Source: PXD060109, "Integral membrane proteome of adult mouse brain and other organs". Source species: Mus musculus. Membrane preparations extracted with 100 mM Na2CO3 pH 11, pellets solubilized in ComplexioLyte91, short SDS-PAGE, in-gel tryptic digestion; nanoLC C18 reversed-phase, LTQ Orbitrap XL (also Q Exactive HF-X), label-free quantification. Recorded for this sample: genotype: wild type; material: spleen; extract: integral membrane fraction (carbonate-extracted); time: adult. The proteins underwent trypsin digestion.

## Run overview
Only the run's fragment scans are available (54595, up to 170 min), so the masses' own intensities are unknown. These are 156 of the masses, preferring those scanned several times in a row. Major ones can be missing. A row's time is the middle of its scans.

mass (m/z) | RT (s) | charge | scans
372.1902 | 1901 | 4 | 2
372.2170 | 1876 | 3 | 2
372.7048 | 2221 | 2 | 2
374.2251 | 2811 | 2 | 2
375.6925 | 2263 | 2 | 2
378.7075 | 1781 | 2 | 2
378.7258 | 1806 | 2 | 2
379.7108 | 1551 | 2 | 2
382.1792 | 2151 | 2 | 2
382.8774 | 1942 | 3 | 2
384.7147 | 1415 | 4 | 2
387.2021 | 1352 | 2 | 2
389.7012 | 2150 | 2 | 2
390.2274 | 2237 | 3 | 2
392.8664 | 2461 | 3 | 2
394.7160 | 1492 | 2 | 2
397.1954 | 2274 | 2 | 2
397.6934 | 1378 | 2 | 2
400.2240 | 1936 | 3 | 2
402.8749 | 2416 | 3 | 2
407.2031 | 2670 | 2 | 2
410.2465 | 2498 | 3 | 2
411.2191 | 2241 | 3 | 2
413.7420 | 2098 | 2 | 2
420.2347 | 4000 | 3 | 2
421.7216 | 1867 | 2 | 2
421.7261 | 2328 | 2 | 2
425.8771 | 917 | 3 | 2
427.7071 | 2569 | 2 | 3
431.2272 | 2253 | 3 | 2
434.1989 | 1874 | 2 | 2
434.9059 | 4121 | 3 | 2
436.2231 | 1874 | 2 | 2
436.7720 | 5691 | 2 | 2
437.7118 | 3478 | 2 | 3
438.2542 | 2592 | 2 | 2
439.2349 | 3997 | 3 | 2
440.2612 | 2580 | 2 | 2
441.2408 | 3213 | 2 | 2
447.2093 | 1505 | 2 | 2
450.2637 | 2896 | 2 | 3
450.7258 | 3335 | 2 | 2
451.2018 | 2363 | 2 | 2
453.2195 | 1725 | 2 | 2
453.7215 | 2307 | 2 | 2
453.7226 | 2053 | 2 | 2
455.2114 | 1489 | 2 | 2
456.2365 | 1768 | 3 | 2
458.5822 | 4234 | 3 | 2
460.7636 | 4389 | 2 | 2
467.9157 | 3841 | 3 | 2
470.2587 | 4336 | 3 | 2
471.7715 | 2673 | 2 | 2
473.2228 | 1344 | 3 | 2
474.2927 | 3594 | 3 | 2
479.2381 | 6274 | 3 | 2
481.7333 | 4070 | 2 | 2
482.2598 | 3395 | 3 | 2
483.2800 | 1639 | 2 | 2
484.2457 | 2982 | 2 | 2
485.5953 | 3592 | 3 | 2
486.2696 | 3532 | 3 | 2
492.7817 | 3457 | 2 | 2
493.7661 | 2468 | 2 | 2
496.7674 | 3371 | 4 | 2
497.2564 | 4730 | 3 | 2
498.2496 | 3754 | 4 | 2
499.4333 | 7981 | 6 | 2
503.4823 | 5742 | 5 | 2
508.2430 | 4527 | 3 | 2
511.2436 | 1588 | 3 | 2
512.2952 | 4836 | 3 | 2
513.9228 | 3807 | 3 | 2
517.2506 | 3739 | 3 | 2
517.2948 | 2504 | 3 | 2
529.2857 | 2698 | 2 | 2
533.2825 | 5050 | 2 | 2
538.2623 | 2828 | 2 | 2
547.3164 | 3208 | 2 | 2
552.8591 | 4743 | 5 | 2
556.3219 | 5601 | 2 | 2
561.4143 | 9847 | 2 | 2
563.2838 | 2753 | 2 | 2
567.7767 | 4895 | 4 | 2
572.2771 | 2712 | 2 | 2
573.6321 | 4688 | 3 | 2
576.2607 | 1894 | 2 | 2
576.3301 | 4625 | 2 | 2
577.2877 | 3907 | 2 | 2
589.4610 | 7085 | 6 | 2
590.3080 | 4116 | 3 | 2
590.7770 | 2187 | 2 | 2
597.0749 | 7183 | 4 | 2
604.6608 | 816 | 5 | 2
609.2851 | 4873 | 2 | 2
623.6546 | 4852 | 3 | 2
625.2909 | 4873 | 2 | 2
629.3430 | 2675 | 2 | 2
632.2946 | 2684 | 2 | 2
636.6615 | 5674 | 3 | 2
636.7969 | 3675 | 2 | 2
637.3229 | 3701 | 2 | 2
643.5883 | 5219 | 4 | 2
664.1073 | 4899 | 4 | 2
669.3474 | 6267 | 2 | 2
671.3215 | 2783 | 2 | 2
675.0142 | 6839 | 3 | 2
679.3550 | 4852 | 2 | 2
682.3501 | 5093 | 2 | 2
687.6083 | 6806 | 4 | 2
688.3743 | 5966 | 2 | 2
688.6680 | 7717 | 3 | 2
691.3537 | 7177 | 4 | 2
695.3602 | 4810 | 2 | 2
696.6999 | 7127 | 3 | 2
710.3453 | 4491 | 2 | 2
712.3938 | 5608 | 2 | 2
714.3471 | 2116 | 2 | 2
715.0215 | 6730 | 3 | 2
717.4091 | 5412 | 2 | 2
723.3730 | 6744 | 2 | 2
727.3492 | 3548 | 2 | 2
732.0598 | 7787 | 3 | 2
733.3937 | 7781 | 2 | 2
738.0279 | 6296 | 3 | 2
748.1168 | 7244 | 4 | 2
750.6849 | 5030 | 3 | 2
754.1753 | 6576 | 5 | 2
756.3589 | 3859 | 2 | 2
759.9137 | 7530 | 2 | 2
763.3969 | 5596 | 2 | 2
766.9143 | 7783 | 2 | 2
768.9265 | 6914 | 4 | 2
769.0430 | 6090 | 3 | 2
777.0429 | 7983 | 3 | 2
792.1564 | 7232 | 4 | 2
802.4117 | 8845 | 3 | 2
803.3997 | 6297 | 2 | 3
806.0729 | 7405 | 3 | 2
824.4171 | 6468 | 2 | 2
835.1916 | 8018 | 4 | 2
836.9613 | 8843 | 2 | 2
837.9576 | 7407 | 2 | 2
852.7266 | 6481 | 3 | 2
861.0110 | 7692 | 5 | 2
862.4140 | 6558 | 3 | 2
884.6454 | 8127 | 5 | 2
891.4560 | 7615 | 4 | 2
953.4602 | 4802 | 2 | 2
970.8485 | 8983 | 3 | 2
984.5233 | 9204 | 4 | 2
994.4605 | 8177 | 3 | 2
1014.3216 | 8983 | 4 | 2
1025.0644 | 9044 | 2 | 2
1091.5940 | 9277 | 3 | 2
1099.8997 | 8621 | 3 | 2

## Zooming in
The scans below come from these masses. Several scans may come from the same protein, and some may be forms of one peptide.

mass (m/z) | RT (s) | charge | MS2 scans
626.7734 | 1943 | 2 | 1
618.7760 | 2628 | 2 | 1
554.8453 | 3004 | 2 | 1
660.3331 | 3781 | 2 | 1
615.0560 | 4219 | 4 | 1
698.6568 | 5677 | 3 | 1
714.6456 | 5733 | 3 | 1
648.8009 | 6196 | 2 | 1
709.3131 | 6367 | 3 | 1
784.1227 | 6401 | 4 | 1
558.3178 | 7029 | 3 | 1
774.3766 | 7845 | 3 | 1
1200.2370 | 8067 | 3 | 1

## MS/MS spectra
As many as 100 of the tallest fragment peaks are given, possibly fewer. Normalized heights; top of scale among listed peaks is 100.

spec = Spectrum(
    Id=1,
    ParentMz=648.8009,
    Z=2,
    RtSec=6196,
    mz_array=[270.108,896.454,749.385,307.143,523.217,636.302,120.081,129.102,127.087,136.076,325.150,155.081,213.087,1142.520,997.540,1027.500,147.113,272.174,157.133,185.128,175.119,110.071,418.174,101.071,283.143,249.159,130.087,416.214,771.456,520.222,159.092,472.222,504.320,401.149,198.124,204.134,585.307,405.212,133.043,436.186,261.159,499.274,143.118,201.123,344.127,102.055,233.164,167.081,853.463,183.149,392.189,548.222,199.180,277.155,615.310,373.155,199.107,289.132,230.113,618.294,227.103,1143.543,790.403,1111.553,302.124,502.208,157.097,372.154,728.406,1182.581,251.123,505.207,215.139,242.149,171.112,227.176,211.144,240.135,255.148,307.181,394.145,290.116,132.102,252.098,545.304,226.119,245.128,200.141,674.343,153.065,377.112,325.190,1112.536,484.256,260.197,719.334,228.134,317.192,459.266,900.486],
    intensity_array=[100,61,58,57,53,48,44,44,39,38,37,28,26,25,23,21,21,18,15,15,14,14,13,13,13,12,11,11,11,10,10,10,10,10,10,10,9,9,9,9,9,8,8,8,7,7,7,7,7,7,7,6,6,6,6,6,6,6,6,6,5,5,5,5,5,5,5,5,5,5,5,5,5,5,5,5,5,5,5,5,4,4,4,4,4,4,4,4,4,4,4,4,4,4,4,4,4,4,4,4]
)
Top candidate: GPDMFLLSEC[+57.0215]K
Reliability: 0.99
Source protein: Immunoglobulin heavy constant delta (Ighd, A0A0A6YW14)
Peak identities: 147.11: y1, 307.14: y2, 436.19: y3, 523.22: y4, 636.30: y5, 749.39: y6, 896.45: y7, 1027.50: y8, 1142.52: y9, 155.08: b2, 270.11: b3, 401.15: b4, 548.22: b5, 129.10: y1-H2O, 130.09: y1-NH3, 289.13: y2-H2O, 290.12: y2-NH3, 418.17: y3-H2O, 505.21: y4-H2O, 618.29: y5-H2O, 252.10: b3-H2O, 127.09: a2, 373.16: a4, 520.22: a5, 199.18: int LL-CO, 201.12: int LS, 213.09: int PD, 227.18: int LL, 233.16: int FL-CO, 261.16: int FL, 344.13: int PDM, 377.11: int SEC[+57.0215], 394.15: int DMF, 102.06: immonium E, 120.08: immonium F, 133.04: immonium C(cam)

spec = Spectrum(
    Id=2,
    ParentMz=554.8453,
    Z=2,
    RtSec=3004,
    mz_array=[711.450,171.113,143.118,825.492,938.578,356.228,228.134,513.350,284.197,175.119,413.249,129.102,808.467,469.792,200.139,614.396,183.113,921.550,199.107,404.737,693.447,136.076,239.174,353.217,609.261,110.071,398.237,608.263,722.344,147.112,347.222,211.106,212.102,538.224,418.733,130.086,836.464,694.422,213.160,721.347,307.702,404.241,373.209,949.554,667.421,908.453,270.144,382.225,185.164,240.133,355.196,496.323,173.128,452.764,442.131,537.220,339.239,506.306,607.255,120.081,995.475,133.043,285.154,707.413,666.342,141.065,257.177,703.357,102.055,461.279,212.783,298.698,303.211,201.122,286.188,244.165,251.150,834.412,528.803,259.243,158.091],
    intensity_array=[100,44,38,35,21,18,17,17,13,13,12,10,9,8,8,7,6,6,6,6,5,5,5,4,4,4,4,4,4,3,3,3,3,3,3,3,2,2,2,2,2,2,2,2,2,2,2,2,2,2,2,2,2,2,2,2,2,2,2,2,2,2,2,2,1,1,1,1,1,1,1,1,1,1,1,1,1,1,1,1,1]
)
Top candidate: AVLNPTPIKR
Reliability: 0.99
Source protein: Rho-related GTP-binding protein RhoG (Rhog, P84096)
Peak identities: 175.12: y1, 303.21: y2, 513.35: y4, 614.40: y5, 307.70: y5^2, 711.45: y6, 356.23: y6^2, 825.49: y7, 413.25: y7^2, 938.58: y8, 469.79: y8^2, 171.11: b2, 284.20: b3, 398.24: b4, 158.09: y1-NH3, 286.19: y2-NH3, 496.32: y4-NH3, 298.70: y5-H2O^2, 694.42: y6-NH3, 347.22: y6-H2O^2, 808.47: y7-NH3, 404.24: y7-H2O^2, 404.74: y7-NH3^2, 921.55: y8-NH3, 461.28: y8-NH3^2, 143.12: a2, 185.16: int VL-CO, 199.11: int PT, 200.14: int LN-CO, 212.10: int NP, 213.16: int VL, 228.13: int LN, 339.24: int PIK

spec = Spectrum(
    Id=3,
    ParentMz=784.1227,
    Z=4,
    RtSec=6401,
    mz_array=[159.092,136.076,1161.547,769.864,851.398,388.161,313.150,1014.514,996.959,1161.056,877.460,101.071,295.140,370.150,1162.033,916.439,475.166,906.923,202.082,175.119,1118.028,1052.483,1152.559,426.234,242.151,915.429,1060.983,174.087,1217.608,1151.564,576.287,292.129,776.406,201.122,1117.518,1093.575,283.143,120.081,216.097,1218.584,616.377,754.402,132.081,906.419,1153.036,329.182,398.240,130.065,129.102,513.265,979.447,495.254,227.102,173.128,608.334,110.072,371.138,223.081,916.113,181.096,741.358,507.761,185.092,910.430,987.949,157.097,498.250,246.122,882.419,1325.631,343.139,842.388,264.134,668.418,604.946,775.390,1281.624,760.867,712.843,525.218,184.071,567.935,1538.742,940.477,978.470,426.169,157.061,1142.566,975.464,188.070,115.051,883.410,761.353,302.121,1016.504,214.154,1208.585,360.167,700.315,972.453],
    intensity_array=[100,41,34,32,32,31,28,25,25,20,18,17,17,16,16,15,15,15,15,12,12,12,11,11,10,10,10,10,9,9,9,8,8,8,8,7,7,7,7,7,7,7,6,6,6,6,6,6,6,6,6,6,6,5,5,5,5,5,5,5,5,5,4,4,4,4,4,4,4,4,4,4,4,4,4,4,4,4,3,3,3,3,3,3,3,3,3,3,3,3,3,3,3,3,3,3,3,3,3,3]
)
Top candidate: NSWPSQISLQYQYGGSWHHTC[+57.0215]GGTLIR
Reliability: 0.99
Source protein: Chymotrypsin-like elastase family member 1 (Cela1, Q91X79)
Peak identities: 175.12: y1, 616.38: y6, 776.41: y7, 877.46: y8, 1014.51: y9, 507.76: y9^2, 1151.56: y10, 576.29: y10^2, 712.84: y12^2, 741.36: y13^2, 1538.74: y14, 769.86: y14^2, 851.40: y15^2, 567.94: y15^3, 915.43: y16^2, 996.96: y17^2, 1060.98: y18^2, 1117.52: y19^2, 1161.06: y20^2, 1217.61: y21^2, 1281.62: y22^2, 916.11: y24^3, 202.08: b2, 388.16: b3, 700.32: b6, 760.87: y14-H2O^2, 761.35: y14-NH3^2, 842.39: y15-H2O^2, 906.42: y16-H2O^2, 906.92: y16-NH3^2, 987.95: y17-H2O^2, 1052.48: y18-NH3^2, 1208.59: y21-H2O^2, 184.07: b2-H2O, 370.15: b3-H2O, 371.14: b3-NH3, 882.42: b8-H2O, 883.41: b8-NH3, 174.09: a2, 360.17: a3, 115.05: int GG, 157.10: int PS-CO, 173.13: int IS-CO, 185.09: int PS, 201.12: int IS, 214.15: int QI-CO, 216.10: int SQ, 242.15: int QI, 264.13: int QY-CO, 292.13: int QY, 295.14: int PSQ-H2O, 313.15: int PSQ, 329.18: int SQI, 426.23: int PSQI, 513.27: int PSQIS, 101.07: immonium Q, 110.07: immonium H, 136.08: immonium Y, 159.09: immonium W, 1118.03: y19^2 M+1, 1152.56: y10 M+1

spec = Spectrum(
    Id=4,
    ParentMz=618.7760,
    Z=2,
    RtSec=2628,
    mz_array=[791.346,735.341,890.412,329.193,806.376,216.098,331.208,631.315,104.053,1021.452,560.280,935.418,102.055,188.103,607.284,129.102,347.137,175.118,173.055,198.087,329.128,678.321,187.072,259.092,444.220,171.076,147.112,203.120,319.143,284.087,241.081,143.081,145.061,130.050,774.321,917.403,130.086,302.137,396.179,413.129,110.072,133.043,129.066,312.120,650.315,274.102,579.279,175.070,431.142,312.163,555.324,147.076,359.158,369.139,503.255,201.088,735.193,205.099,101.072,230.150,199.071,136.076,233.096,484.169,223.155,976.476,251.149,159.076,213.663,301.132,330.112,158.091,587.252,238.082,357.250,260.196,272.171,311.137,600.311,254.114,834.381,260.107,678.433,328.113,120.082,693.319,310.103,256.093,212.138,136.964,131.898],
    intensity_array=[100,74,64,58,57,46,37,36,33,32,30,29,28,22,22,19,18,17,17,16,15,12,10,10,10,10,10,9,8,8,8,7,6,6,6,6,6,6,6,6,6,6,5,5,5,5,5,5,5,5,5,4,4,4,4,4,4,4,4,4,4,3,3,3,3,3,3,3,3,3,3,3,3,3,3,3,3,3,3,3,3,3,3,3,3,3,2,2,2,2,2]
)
Top candidate: NTMVC[+57.0215]AGGDGVR
Reliability: 0.99
Source protein: Chymotrypsin-like elastase family member 1 (Cela1, Q91X79)
Peak identities: 175.12: y1, 331.21: y3, 503.26: y5, 560.28: y6, 631.32: y7, 791.35: y8, 396.18: y8^2, 890.41: y9, 1021.45: y10, 216.10: b2, 347.14: b3, 158.09: y1-NH3, 774.32: y8-NH3, 198.09: b2-H2O, 199.07: b2-NH3, 329.13: b3-H2O, 330.11: b3-NH3, 188.10: a2, 319.14: a3, 101.07: int AG-CO, 129.07: int AG, 205.10: int TM-CO, 233.10: int TM, 260.11: int VC[+57.0215], 104.05: immonium M, 133.04: immonium C(cam)
Likely interfering peptide: DGEEAGAYDGPR/2 at m/z 618.76, with 173.06: b2, 272.17: y2, 329.19: y3, 431.14: b4, 444.22: y4, 607.28: y5, 678.32: y6, 735.34: y7, 806.38: y8, 935.42: y9

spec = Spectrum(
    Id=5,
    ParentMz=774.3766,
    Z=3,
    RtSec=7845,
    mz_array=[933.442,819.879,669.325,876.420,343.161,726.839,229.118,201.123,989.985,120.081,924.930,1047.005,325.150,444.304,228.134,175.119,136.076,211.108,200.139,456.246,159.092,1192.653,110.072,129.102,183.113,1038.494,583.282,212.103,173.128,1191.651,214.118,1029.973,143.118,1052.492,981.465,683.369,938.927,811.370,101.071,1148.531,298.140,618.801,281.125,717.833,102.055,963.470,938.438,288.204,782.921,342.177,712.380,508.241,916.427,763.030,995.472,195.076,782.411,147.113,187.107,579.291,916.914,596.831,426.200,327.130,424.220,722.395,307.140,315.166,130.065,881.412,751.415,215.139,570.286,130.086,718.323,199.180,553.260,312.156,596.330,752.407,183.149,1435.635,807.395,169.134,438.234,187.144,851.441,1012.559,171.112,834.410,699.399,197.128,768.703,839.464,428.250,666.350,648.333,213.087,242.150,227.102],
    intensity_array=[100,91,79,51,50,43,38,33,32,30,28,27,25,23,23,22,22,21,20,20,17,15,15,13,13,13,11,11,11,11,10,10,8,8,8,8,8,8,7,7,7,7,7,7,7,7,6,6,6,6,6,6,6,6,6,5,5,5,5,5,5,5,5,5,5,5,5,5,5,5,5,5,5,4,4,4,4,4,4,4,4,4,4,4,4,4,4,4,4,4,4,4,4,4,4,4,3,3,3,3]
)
Top candidate: [+27.9949]-TVNLNLWDTAGQEEYDRLR
Reliability: 0.75
Competing matches: T[+27.9949]VNLNLWDTAGQEEYDRLR (confidence 0.10); something else (confidence 0.15)
Source protein: Rho-related GTP-binding protein RhoG (Rhog, P84096)
Peak identities for the first candidate: 175.12: y1, 288.20: y2, 444.30: y3, 722.40: y5, 851.44: y6, 583.28: y9^2, 618.80: y10^2, 669.33: y11^2, 726.84: y12^2, 819.88: y13^2, 876.42: y14^2, 933.44: y15^2, 989.99: y16^2, 1047.01: y17^2, 229.12: b2, 343.16: b3, 456.25: b4, 570.29: b5, 683.37: b6, 834.41: y6-NH3, 1148.53: y9-NH3, 1435.64: y12-NH3, 717.83: y12-H2O^2, 718.32: y12-NH3^2, 811.37: y13-NH3^2, 924.93: y15-NH3^2, 981.47: y16-NH3^2, 1038.49: y17-NH3^2, 211.11: b2-H2O, 325.15: b3-H2O, 438.23: b4-H2O, 553.26: b5-NH3, 666.35: b6-NH3, 102.06: a1, 201.12: a2, 315.17: a3, 428.25: a4, 768.70: prec-NH3^3, 200.14: int NL-CO, 214.12: int VN, 228.13: int NL, 342.18: int NLN, 101.07: immonium Q, 136.08: immonium Y, 159.09: immonium W

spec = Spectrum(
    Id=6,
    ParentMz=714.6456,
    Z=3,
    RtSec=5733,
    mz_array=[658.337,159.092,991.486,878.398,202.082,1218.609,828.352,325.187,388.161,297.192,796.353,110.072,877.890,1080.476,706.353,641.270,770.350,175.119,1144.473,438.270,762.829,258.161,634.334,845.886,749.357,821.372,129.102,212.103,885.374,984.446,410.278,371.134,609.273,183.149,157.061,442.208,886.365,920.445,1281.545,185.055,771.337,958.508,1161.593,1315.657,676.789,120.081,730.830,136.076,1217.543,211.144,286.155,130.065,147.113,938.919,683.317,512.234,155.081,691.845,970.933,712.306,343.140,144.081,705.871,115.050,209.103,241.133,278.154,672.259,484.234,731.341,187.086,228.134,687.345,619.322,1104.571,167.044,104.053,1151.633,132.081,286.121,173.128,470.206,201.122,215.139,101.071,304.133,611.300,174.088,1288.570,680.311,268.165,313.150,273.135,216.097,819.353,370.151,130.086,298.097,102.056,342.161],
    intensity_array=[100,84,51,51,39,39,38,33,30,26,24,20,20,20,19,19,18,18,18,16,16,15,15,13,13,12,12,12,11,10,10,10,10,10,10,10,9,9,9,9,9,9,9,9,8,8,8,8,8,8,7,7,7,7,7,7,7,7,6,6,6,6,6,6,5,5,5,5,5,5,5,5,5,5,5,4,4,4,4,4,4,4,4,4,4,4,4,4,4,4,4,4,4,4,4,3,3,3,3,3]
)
Top candidate: SNWVMTAAHC[+57.0215]VDSPM[+15.9949]TYR
Reliability: 0.99
Source protein: Chymotrypsin-like elastase family member 1 (Cela1, Q91X79)
Peak identities: 175.12: y1, 683.32: y5, 342.16: y5^2, 770.35: y6, 885.37: y7, 984.45: y8, 1144.47: y9, 1281.55: y10, 641.27: y10^2, 676.79: y11^2, 712.31: y12^2, 762.83: y13^2, 828.35: y14^2, 877.89: y15^2, 970.93: y16^2, 202.08: b2, 388.16: b3, 619.32: y5-CH4SO, 706.35: y6-CH4SO, 920.45: y8-CH4SO, 1080.48: y9-CH4SO, 1217.54: y10-CH4SO, 609.27: y10-CH4SO^2, 1288.57: y11-CH4SO, 680.31: y12-CH4SO^2, 730.83: y13-CH4SO^2, 796.35: y14-CH4SO^2, 819.35: y14-H2O^2, 845.89: y15-CH4SO^2, 185.06: b2-NH3, 370.15: b3-H2O, 371.13: b3-NH3, 470.21: b4-NH3, 174.09: a2, 286.12: int MTA-H2O, 304.13: int MTA, 104.05: immonium M, 110.07: immonium H, 136.08: immonium Y, 159.09: immonium W
Likely interfering peptide: IPGGIIEDSC[+57.0215]VLR/2 at m/z 714.88, with 211.14: b2, 268.17: b3, 325.19: b4, 438.27: b5, 634.33: y5, 749.36: y6, 878.40: y7, 991.49: y8, 1104.57: y9, 1161.59: y10, 1218.61: y11, 1315.66: y12

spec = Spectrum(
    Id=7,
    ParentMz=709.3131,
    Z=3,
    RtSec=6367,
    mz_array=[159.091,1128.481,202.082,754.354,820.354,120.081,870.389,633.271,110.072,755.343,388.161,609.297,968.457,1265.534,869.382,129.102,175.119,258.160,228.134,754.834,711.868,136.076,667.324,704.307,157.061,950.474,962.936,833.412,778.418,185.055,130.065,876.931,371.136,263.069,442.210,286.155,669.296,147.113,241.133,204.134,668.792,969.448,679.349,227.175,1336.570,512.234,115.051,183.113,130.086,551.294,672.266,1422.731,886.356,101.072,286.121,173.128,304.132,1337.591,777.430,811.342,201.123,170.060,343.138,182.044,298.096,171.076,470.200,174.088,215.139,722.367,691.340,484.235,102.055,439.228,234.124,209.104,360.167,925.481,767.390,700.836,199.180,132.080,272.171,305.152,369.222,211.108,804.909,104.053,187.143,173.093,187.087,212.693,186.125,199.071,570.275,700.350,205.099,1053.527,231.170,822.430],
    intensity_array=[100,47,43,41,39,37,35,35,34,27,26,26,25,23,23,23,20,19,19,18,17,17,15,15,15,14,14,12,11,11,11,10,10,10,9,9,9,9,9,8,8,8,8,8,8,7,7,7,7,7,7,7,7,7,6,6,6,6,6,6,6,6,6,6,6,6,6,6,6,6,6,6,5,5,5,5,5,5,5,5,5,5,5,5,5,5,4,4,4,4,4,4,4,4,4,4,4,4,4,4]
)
Against scan 6, the neutral mass is about 16.00 Da lighter. Shared peaks include that scan's b2, b3 and y1. Shifted by that mass: that scan's y5 to 667.32, y6 to 754.35, y7 to 869.38, y8 to 968.46, y9 to 1128.48.
Top candidate: SNWVMTAAHC[+57.0215]VDSPMTYR
Reliability: 0.99
Source protein: Chymotrypsin-like elastase family member 1 (Cela1, Q91X79)
Peak identities: 175.12: y1, 439.23: y3, 570.28: y4, 667.32: y5, 754.35: y6, 869.38: y7, 968.46: y8, 1128.48: y9, 1265.53: y10, 633.27: y10^2, 1336.57: y11, 668.79: y11^2, 704.31: y12^2, 754.83: y13^2, 820.35: y14^2, 962.94: y16^2, 202.08: b2, 388.16: b3, 811.34: y14-H2O^2, 185.06: b2-NH3, 371.14: b3-NH3, 470.20: b4-NH3, 886.36: b16-NH3^2, 174.09: a2, 360.17: a3, 173.09: int TA, 209.10: int AH, 258.16: int WV-CO, 286.12: int MTA-H2O, 286.16: int WV, 298.10: int HC[+57.0215], 304.13: int MTA, 104.05: immonium M, 110.07: immonium H, 136.08: immonium Y, 159.09: immonium W, 669.30: y11^2 M+1, 755.34: y13^2 M+1

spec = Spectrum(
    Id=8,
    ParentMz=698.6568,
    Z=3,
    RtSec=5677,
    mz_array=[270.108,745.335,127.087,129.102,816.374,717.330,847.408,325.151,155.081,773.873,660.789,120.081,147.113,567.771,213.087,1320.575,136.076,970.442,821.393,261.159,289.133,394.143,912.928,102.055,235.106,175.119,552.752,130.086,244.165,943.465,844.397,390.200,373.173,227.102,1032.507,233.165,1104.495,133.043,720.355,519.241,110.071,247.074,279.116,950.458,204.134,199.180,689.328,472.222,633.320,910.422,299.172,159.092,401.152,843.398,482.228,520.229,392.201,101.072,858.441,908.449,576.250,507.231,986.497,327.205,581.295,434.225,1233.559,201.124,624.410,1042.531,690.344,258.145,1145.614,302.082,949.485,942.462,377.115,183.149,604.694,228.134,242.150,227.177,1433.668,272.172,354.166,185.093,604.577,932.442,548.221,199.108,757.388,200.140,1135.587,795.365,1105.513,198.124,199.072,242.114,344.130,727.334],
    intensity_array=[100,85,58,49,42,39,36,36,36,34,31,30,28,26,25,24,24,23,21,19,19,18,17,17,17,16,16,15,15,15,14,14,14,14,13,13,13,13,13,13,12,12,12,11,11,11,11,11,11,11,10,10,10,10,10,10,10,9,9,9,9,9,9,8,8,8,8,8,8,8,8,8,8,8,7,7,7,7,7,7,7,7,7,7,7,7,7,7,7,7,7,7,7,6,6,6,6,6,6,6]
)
Compared with scan 1, the neutral mass is about 797.36 Da heavier. Recurring here: that scan's b2, b3, b4, b5 and y1. Moved by the same mass: scan 1's y2 to 1104.50 (y9 here), y4 to 1320.58 (y11 here), y5 to 1433.67 (y12 here).
Top candidate: GPDMFLLSEC[+57.0215]KAPEENEK
Reliability: 0.99
Source protein: Immunoglobulin heavy constant delta (Ighd, A0A0A6YW14)
Peak identities: 147.11: y1, 390.20: y3, 519.24: y4, 745.34: y6, 373.17: y6^2, 816.37: y7, 1104.50: y9, 552.75: y9^2, 1320.58: y11, 660.79: y11^2, 1433.67: y12, 717.33: y12^2, 773.87: y13^2, 847.41: y14^2, 912.93: y15^2, 970.44: y16^2, 155.08: b2, 270.11: b3, 401.15: b4, 548.22: b5, 129.10: y1-H2O, 130.09: y1-NH3, 258.15: y2-H2O, 727.33: y6-H2O, 843.40: b8-H2O, 127.09: a2, 242.11: a3, 185.09: int PD-CO, 199.11: int PE-CO, 199.18: int LL-CO, 200.14: int KA, 201.12: int LS, 213.09: int PD, 227.10: int PE, 227.18: int LL, 233.17: int FL-CO, 247.07: int DM, 261.16: int FL, 279.12: int MF, 289.13: int C[+57.0215]K, 344.13: int PDM, 377.12: int SEC[+57.0215], 392.20: int MFL, 394.14: int DMF, 507.23: int DMFL, 102.06: immonium E, 120.08: immonium F, 133.04: immonium C(cam)

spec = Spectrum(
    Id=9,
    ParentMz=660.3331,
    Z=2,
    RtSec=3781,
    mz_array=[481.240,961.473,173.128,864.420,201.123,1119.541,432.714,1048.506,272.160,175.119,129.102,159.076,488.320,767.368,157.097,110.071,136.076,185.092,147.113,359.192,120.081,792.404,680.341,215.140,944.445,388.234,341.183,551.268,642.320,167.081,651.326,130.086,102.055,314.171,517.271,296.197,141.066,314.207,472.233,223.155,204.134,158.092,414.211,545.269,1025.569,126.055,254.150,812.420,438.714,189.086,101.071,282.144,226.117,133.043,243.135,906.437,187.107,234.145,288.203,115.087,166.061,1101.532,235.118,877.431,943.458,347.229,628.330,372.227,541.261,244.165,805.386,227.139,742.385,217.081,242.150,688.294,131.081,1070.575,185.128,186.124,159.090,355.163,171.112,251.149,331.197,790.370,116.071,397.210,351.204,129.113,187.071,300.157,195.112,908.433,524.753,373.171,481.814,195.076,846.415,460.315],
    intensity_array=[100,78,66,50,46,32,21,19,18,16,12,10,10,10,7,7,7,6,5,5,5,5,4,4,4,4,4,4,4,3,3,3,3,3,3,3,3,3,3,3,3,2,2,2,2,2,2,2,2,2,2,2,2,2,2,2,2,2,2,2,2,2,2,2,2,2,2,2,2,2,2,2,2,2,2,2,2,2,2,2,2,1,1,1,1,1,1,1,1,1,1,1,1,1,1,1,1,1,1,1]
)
Top candidate: SIASPPSYENVR
Reliability: 0.99
Source protein: Rho-related GTP-binding protein RhoG (Rhog, P84096)
Peak identities: 175.12: y1, 388.23: y3, 517.27: y4, 680.34: y5, 767.37: y6, 864.42: y7, 432.71: y7^2, 961.47: y8, 481.24: y8^2, 1048.51: y9, 524.75: y9^2, 1119.54: y10, 201.12: b2, 272.16: b3, 359.19: b4, 158.09: y1-NH3, 846.42: y7-H2O, 943.46: y8-H2O, 944.45: y8-NH3, 472.23: y8-H2O^2, 1101.53: y10-H2O, 551.27: y10-H2O^2, 254.15: b3-H2O, 341.18: b4-H2O, 173.13: a2, 244.17: a3, 331.20: a4, 651.33: prec-H2O^2, 131.08: int AS-CO, 141.07: int AS-H2O, 157.10: int SP-CO, 159.08: int AS, 167.08: int SP-H2O, 185.09: int SP, 185.13: int IA, 195.11: int PP, 282.14: int SPP, 688.29: int PPSYEN, 102.06: immonium E, 129.11: immonium R, 136.08: immonium Y

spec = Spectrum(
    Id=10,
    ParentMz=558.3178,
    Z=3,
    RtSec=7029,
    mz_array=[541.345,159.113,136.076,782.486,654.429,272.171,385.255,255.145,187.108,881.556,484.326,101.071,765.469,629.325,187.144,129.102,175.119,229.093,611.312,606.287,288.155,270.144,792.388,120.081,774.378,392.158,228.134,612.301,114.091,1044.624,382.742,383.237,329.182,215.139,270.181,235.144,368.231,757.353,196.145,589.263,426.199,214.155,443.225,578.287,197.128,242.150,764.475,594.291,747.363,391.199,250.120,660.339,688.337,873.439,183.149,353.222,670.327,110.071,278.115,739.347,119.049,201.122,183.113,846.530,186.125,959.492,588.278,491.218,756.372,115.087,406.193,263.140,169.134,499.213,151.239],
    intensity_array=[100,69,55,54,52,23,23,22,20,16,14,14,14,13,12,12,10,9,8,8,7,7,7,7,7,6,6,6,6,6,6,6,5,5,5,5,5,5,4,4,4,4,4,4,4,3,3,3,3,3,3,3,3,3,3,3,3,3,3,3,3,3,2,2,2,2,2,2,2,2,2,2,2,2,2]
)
Top candidate: SVTLNNYVQLGVLPR
Reliability: 0.99
Source protein: Chymotrypsin-like elastase family member 1 (Cela1, Q91X79)
Peak identities: 175.12: y1, 272.17: y2, 385.26: y3, 484.33: y4, 541.35: y5, 654.43: y6, 782.49: y7, 881.56: y8, 1044.62: y9, 187.11: b2, 288.16: b3, 629.33: b6, 792.39: b7, 255.15: y2-NH3, 368.23: y3-NH3, 765.47: y7-NH3, 383.24: y7-NH3^2, 270.14: b3-H2O, 611.31: b6-H2O, 612.30: b6-NH3, 774.38: b7-H2O, 873.44: b8-H2O, 159.11: a2, 183.11: int VT-H2O, 187.14: int TL-CO, 197.13: int TL-H2O, 201.12: int VT, 214.16: int QL-CO, 215.14: int TL, 228.13: int LN, 229.09: int NN, 235.14: int YV-CO, 242.15: int QL, 250.12: int NY-CO, 263.14: int YV, 270.18: int LGV, 278.12: int NY, 329.18: int TLN, 391.20: int YVQ, 392.16: int NNY, 443.23: int TLNN, 101.07: immonium Q, 136.08: immonium Y

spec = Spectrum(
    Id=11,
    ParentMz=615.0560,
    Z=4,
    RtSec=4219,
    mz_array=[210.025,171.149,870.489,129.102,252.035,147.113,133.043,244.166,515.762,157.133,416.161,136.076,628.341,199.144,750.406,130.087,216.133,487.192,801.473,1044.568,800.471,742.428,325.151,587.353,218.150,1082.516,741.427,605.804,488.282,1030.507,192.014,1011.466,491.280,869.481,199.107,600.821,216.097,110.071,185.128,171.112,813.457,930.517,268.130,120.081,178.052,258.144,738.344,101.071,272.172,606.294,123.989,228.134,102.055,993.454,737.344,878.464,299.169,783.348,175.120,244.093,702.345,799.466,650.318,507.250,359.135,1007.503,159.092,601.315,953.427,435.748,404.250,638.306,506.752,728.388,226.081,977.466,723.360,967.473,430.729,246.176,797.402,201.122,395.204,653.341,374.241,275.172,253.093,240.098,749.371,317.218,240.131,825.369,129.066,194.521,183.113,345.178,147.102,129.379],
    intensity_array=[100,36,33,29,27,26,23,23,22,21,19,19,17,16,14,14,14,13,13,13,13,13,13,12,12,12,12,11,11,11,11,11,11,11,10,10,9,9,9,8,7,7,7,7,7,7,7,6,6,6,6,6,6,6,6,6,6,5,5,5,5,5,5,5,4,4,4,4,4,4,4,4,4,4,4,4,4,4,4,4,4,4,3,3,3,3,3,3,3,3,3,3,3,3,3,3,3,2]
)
Top candidate: VVVGEHNLSQNDGTEQYVNVQK
Reliability: 0.90
Source protein: Chymotrypsin-like elastase family member 1 (Cela1, Q91X79)
Peak identities: 147.11: y1, 275.17: y2, 374.24: y3, 488.28: y4, 587.35: y5, 750.41: y6, 878.46: y7, 1007.50: y8, 199.14: b2, 129.10: y1-H2O, 130.09: y1-NH3, 258.14: y2-NH3, 638.31: b12-NH3^2, 171.15: a2, 101.07: immonium Q, 102.06: immonium E, 110.07: immonium H, 136.08: immonium Y

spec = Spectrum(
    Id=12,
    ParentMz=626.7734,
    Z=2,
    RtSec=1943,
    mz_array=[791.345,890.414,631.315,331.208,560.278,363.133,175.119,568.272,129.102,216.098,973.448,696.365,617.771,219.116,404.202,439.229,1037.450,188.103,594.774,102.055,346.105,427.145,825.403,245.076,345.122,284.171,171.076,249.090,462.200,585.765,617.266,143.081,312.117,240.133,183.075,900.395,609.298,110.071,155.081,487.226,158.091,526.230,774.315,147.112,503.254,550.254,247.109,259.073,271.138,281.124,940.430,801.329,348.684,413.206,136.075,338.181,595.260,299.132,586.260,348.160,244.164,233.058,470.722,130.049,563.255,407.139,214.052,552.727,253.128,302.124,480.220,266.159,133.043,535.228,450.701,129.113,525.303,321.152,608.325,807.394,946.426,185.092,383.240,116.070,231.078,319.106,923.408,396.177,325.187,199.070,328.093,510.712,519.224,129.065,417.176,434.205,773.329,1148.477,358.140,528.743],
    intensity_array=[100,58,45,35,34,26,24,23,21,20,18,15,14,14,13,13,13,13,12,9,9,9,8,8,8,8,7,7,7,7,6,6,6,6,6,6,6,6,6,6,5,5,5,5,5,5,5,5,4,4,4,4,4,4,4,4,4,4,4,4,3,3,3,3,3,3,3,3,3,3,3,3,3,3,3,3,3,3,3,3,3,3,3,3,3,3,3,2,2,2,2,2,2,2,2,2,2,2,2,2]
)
Against scan 4, the neutral mass is about 15.99 Da heavier. Recurring here: scan 4's y1, y3, y5, y6, y7, y8, y8^2 and y9. Shifted by that mass: that scan's b3 to 363.13, y10 to 1037.45.
Top candidate: NTM[+15.9949]VC[+57.0215]AGGDGVR
Reliability: 0.99
Source protein: Chymotrypsin-like elastase family member 1 (Cela1, Q91X79)
Peak identities: 175.12: y1, 331.21: y3, 503.25: y5, 560.28: y6, 631.32: y7, 791.35: y8, 396.18: y8^2, 890.41: y9, 1037.45: y10, 519.22: y10^2, 216.10: b2, 363.13: b3, 462.20: b4, 158.09: y1-NH3, 773.33: y8-H2O, 774.32: y8-NH3, 973.45: y10-CH4SO, 487.23: y10-CH4SO^2, 510.71: y10-NH3^2, 199.07: b2-NH3, 299.13: b3-CH4SO, 345.12: b3-H2O, 346.11: b3-NH3, 188.10: a2, 434.21: a4, 594.77: prec-CH4SO^2, 617.77: prec-H2O^2, 129.07: int AG, 219.12: int M[+15.9949]V-CO, 231.08: int TM[+15.9949]-H2O, 247.11: int M[+15.9949]V, 249.09: int TM[+15.9949], 348.16: int TM[+15.9949]V, 407.14: int M[+15.9949]VC[+57.0215], 129.11: immonium R, 133.04: immonium C(cam)

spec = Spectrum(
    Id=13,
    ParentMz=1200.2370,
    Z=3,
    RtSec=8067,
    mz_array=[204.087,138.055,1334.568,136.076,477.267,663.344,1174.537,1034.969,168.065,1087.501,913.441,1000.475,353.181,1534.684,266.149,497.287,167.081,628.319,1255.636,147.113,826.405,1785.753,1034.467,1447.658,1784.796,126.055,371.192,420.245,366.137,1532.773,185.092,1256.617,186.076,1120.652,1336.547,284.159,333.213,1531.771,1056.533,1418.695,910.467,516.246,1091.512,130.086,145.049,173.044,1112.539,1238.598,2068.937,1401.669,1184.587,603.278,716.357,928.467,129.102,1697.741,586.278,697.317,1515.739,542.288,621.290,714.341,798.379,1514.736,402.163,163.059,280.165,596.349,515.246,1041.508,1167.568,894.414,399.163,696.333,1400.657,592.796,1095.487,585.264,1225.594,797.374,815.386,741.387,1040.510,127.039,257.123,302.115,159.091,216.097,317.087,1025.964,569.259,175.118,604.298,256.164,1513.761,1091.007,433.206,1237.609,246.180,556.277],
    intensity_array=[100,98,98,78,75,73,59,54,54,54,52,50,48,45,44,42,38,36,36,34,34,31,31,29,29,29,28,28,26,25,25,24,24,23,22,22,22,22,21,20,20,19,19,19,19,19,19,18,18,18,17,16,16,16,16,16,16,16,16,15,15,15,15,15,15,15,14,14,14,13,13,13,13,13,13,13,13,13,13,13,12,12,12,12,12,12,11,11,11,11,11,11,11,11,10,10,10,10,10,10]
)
Top candidate: TNGELAQTLQQAYLPSVSYSIC[+57.0215]SSSSYWGSSVK
Reliability: 0.99
Source protein: Chymotrypsin-like elastase family member 1 (Cela1, Q91X79)
Peak identities: 147.11: y1, 246.18: y2, 333.21: y3, 420.25: y4, 477.27: y5, 663.34: y6, 826.41: y7, 913.44: y8, 1000.48: y9, 1087.50: y10, 1174.54: y11, 1334.57: y12, 1447.66: y13, 1534.68: y14, 1697.74: y15, 1784.80: y16, 1034.47: y19^2, 1091.01: y20^2, 216.10: b2, 402.16: b4, 515.25: b5, 586.28: b6, 714.34: b7, 815.39: b8, 928.47: b9, 1056.53: b10, 1184.59: b11, 1255.64: b12, 1418.70: b13, 1531.77: b14, 129.10: y1-H2O, 130.09: y1-NH3, 1025.96: y19-NH3^2, 569.26: b6-NH3, 696.33: b7-H2O, 697.32: b7-NH3, 797.37: b8-H2O, 910.47: b9-H2O, 1167.57: b11-NH3, 1237.61: b12-H2O, 1238.60: b12-NH3, 1401.67: b13-NH3, 1513.76: b14-H2O, 1514.74: b14-NH3, 167.08: int PS-H2O, 185.09: int PS, 257.12: int QQ, 266.15: int PSV-H2O, 284.16: int PSV, 371.19: int GELA, 621.29: int PSVSYS, 136.08: immonium Y, 159.09: immonium W, 1034.97: y19^2 M+1, 1091.51: y20^2 M+1, 1515.74: b14-NH3 M+1, 1532.77: b14 M+1

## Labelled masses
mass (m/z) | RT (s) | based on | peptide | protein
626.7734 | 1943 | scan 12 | NTM[+15.9949]VC[+57.0215]AGGDGVR | Cela1
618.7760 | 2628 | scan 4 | NTMVC[+57.0215]AGGDGVR | Cela1
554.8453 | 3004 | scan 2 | AVLNPTPIKR | Rhog
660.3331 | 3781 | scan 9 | SIASPPSYENVR | Rhog
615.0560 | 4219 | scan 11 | VVVGEHNLSQNDGTEQYVNVQK | Cela1
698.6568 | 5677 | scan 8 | GPDMFLLSEC[+57.0215]KAPEENEK | Ighd
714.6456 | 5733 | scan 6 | SNWVMTAAHC[+57.0215]VDSPM[+15.9949]TYR | Cela1
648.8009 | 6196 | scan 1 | GPDMFLLSEC[+57.0215]K | Ighd
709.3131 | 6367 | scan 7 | SNWVMTAAHC[+57.0215]VDSPMTYR | Cela1
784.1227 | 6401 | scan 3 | NSWPSQISLQYQYGGSWHHTC[+57.0215]GGTLIR | Cela1
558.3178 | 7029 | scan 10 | SVTLNNYVQLGVLPR | Cela1
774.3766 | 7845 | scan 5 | [+27.9949]-TVNLNLWDTAGQEEYDRLR (site uncertain) | Rhog
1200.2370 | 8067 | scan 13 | TNGELAQTLQQAYLPSVSYSIC[+57.0215]SSSSYWGSSVK | Cela1

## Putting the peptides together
- Scans 1 and 8: 2 peptides of Immunoglobulin heavy constant delta (Ighd, A0A0A6YW14). These scans cover residues 5-22 of its 291 residues.
- Scans 2, 5 and 9: 3 peptides of Rho-related GTP-binding protein RhoG (Rhog, P84096). These scans cover residues 50-68, 83-94 and 175-184 of its 191 residues.
- Scans 3, 4, 6, 7, 10, 11, 12 and 13: 6 peptides of Chymotrypsin-like elastase family member 1 (Cela1, Q91X79). These scans cover residues 36-102, 128-142 and 163-207 of its 266 residues.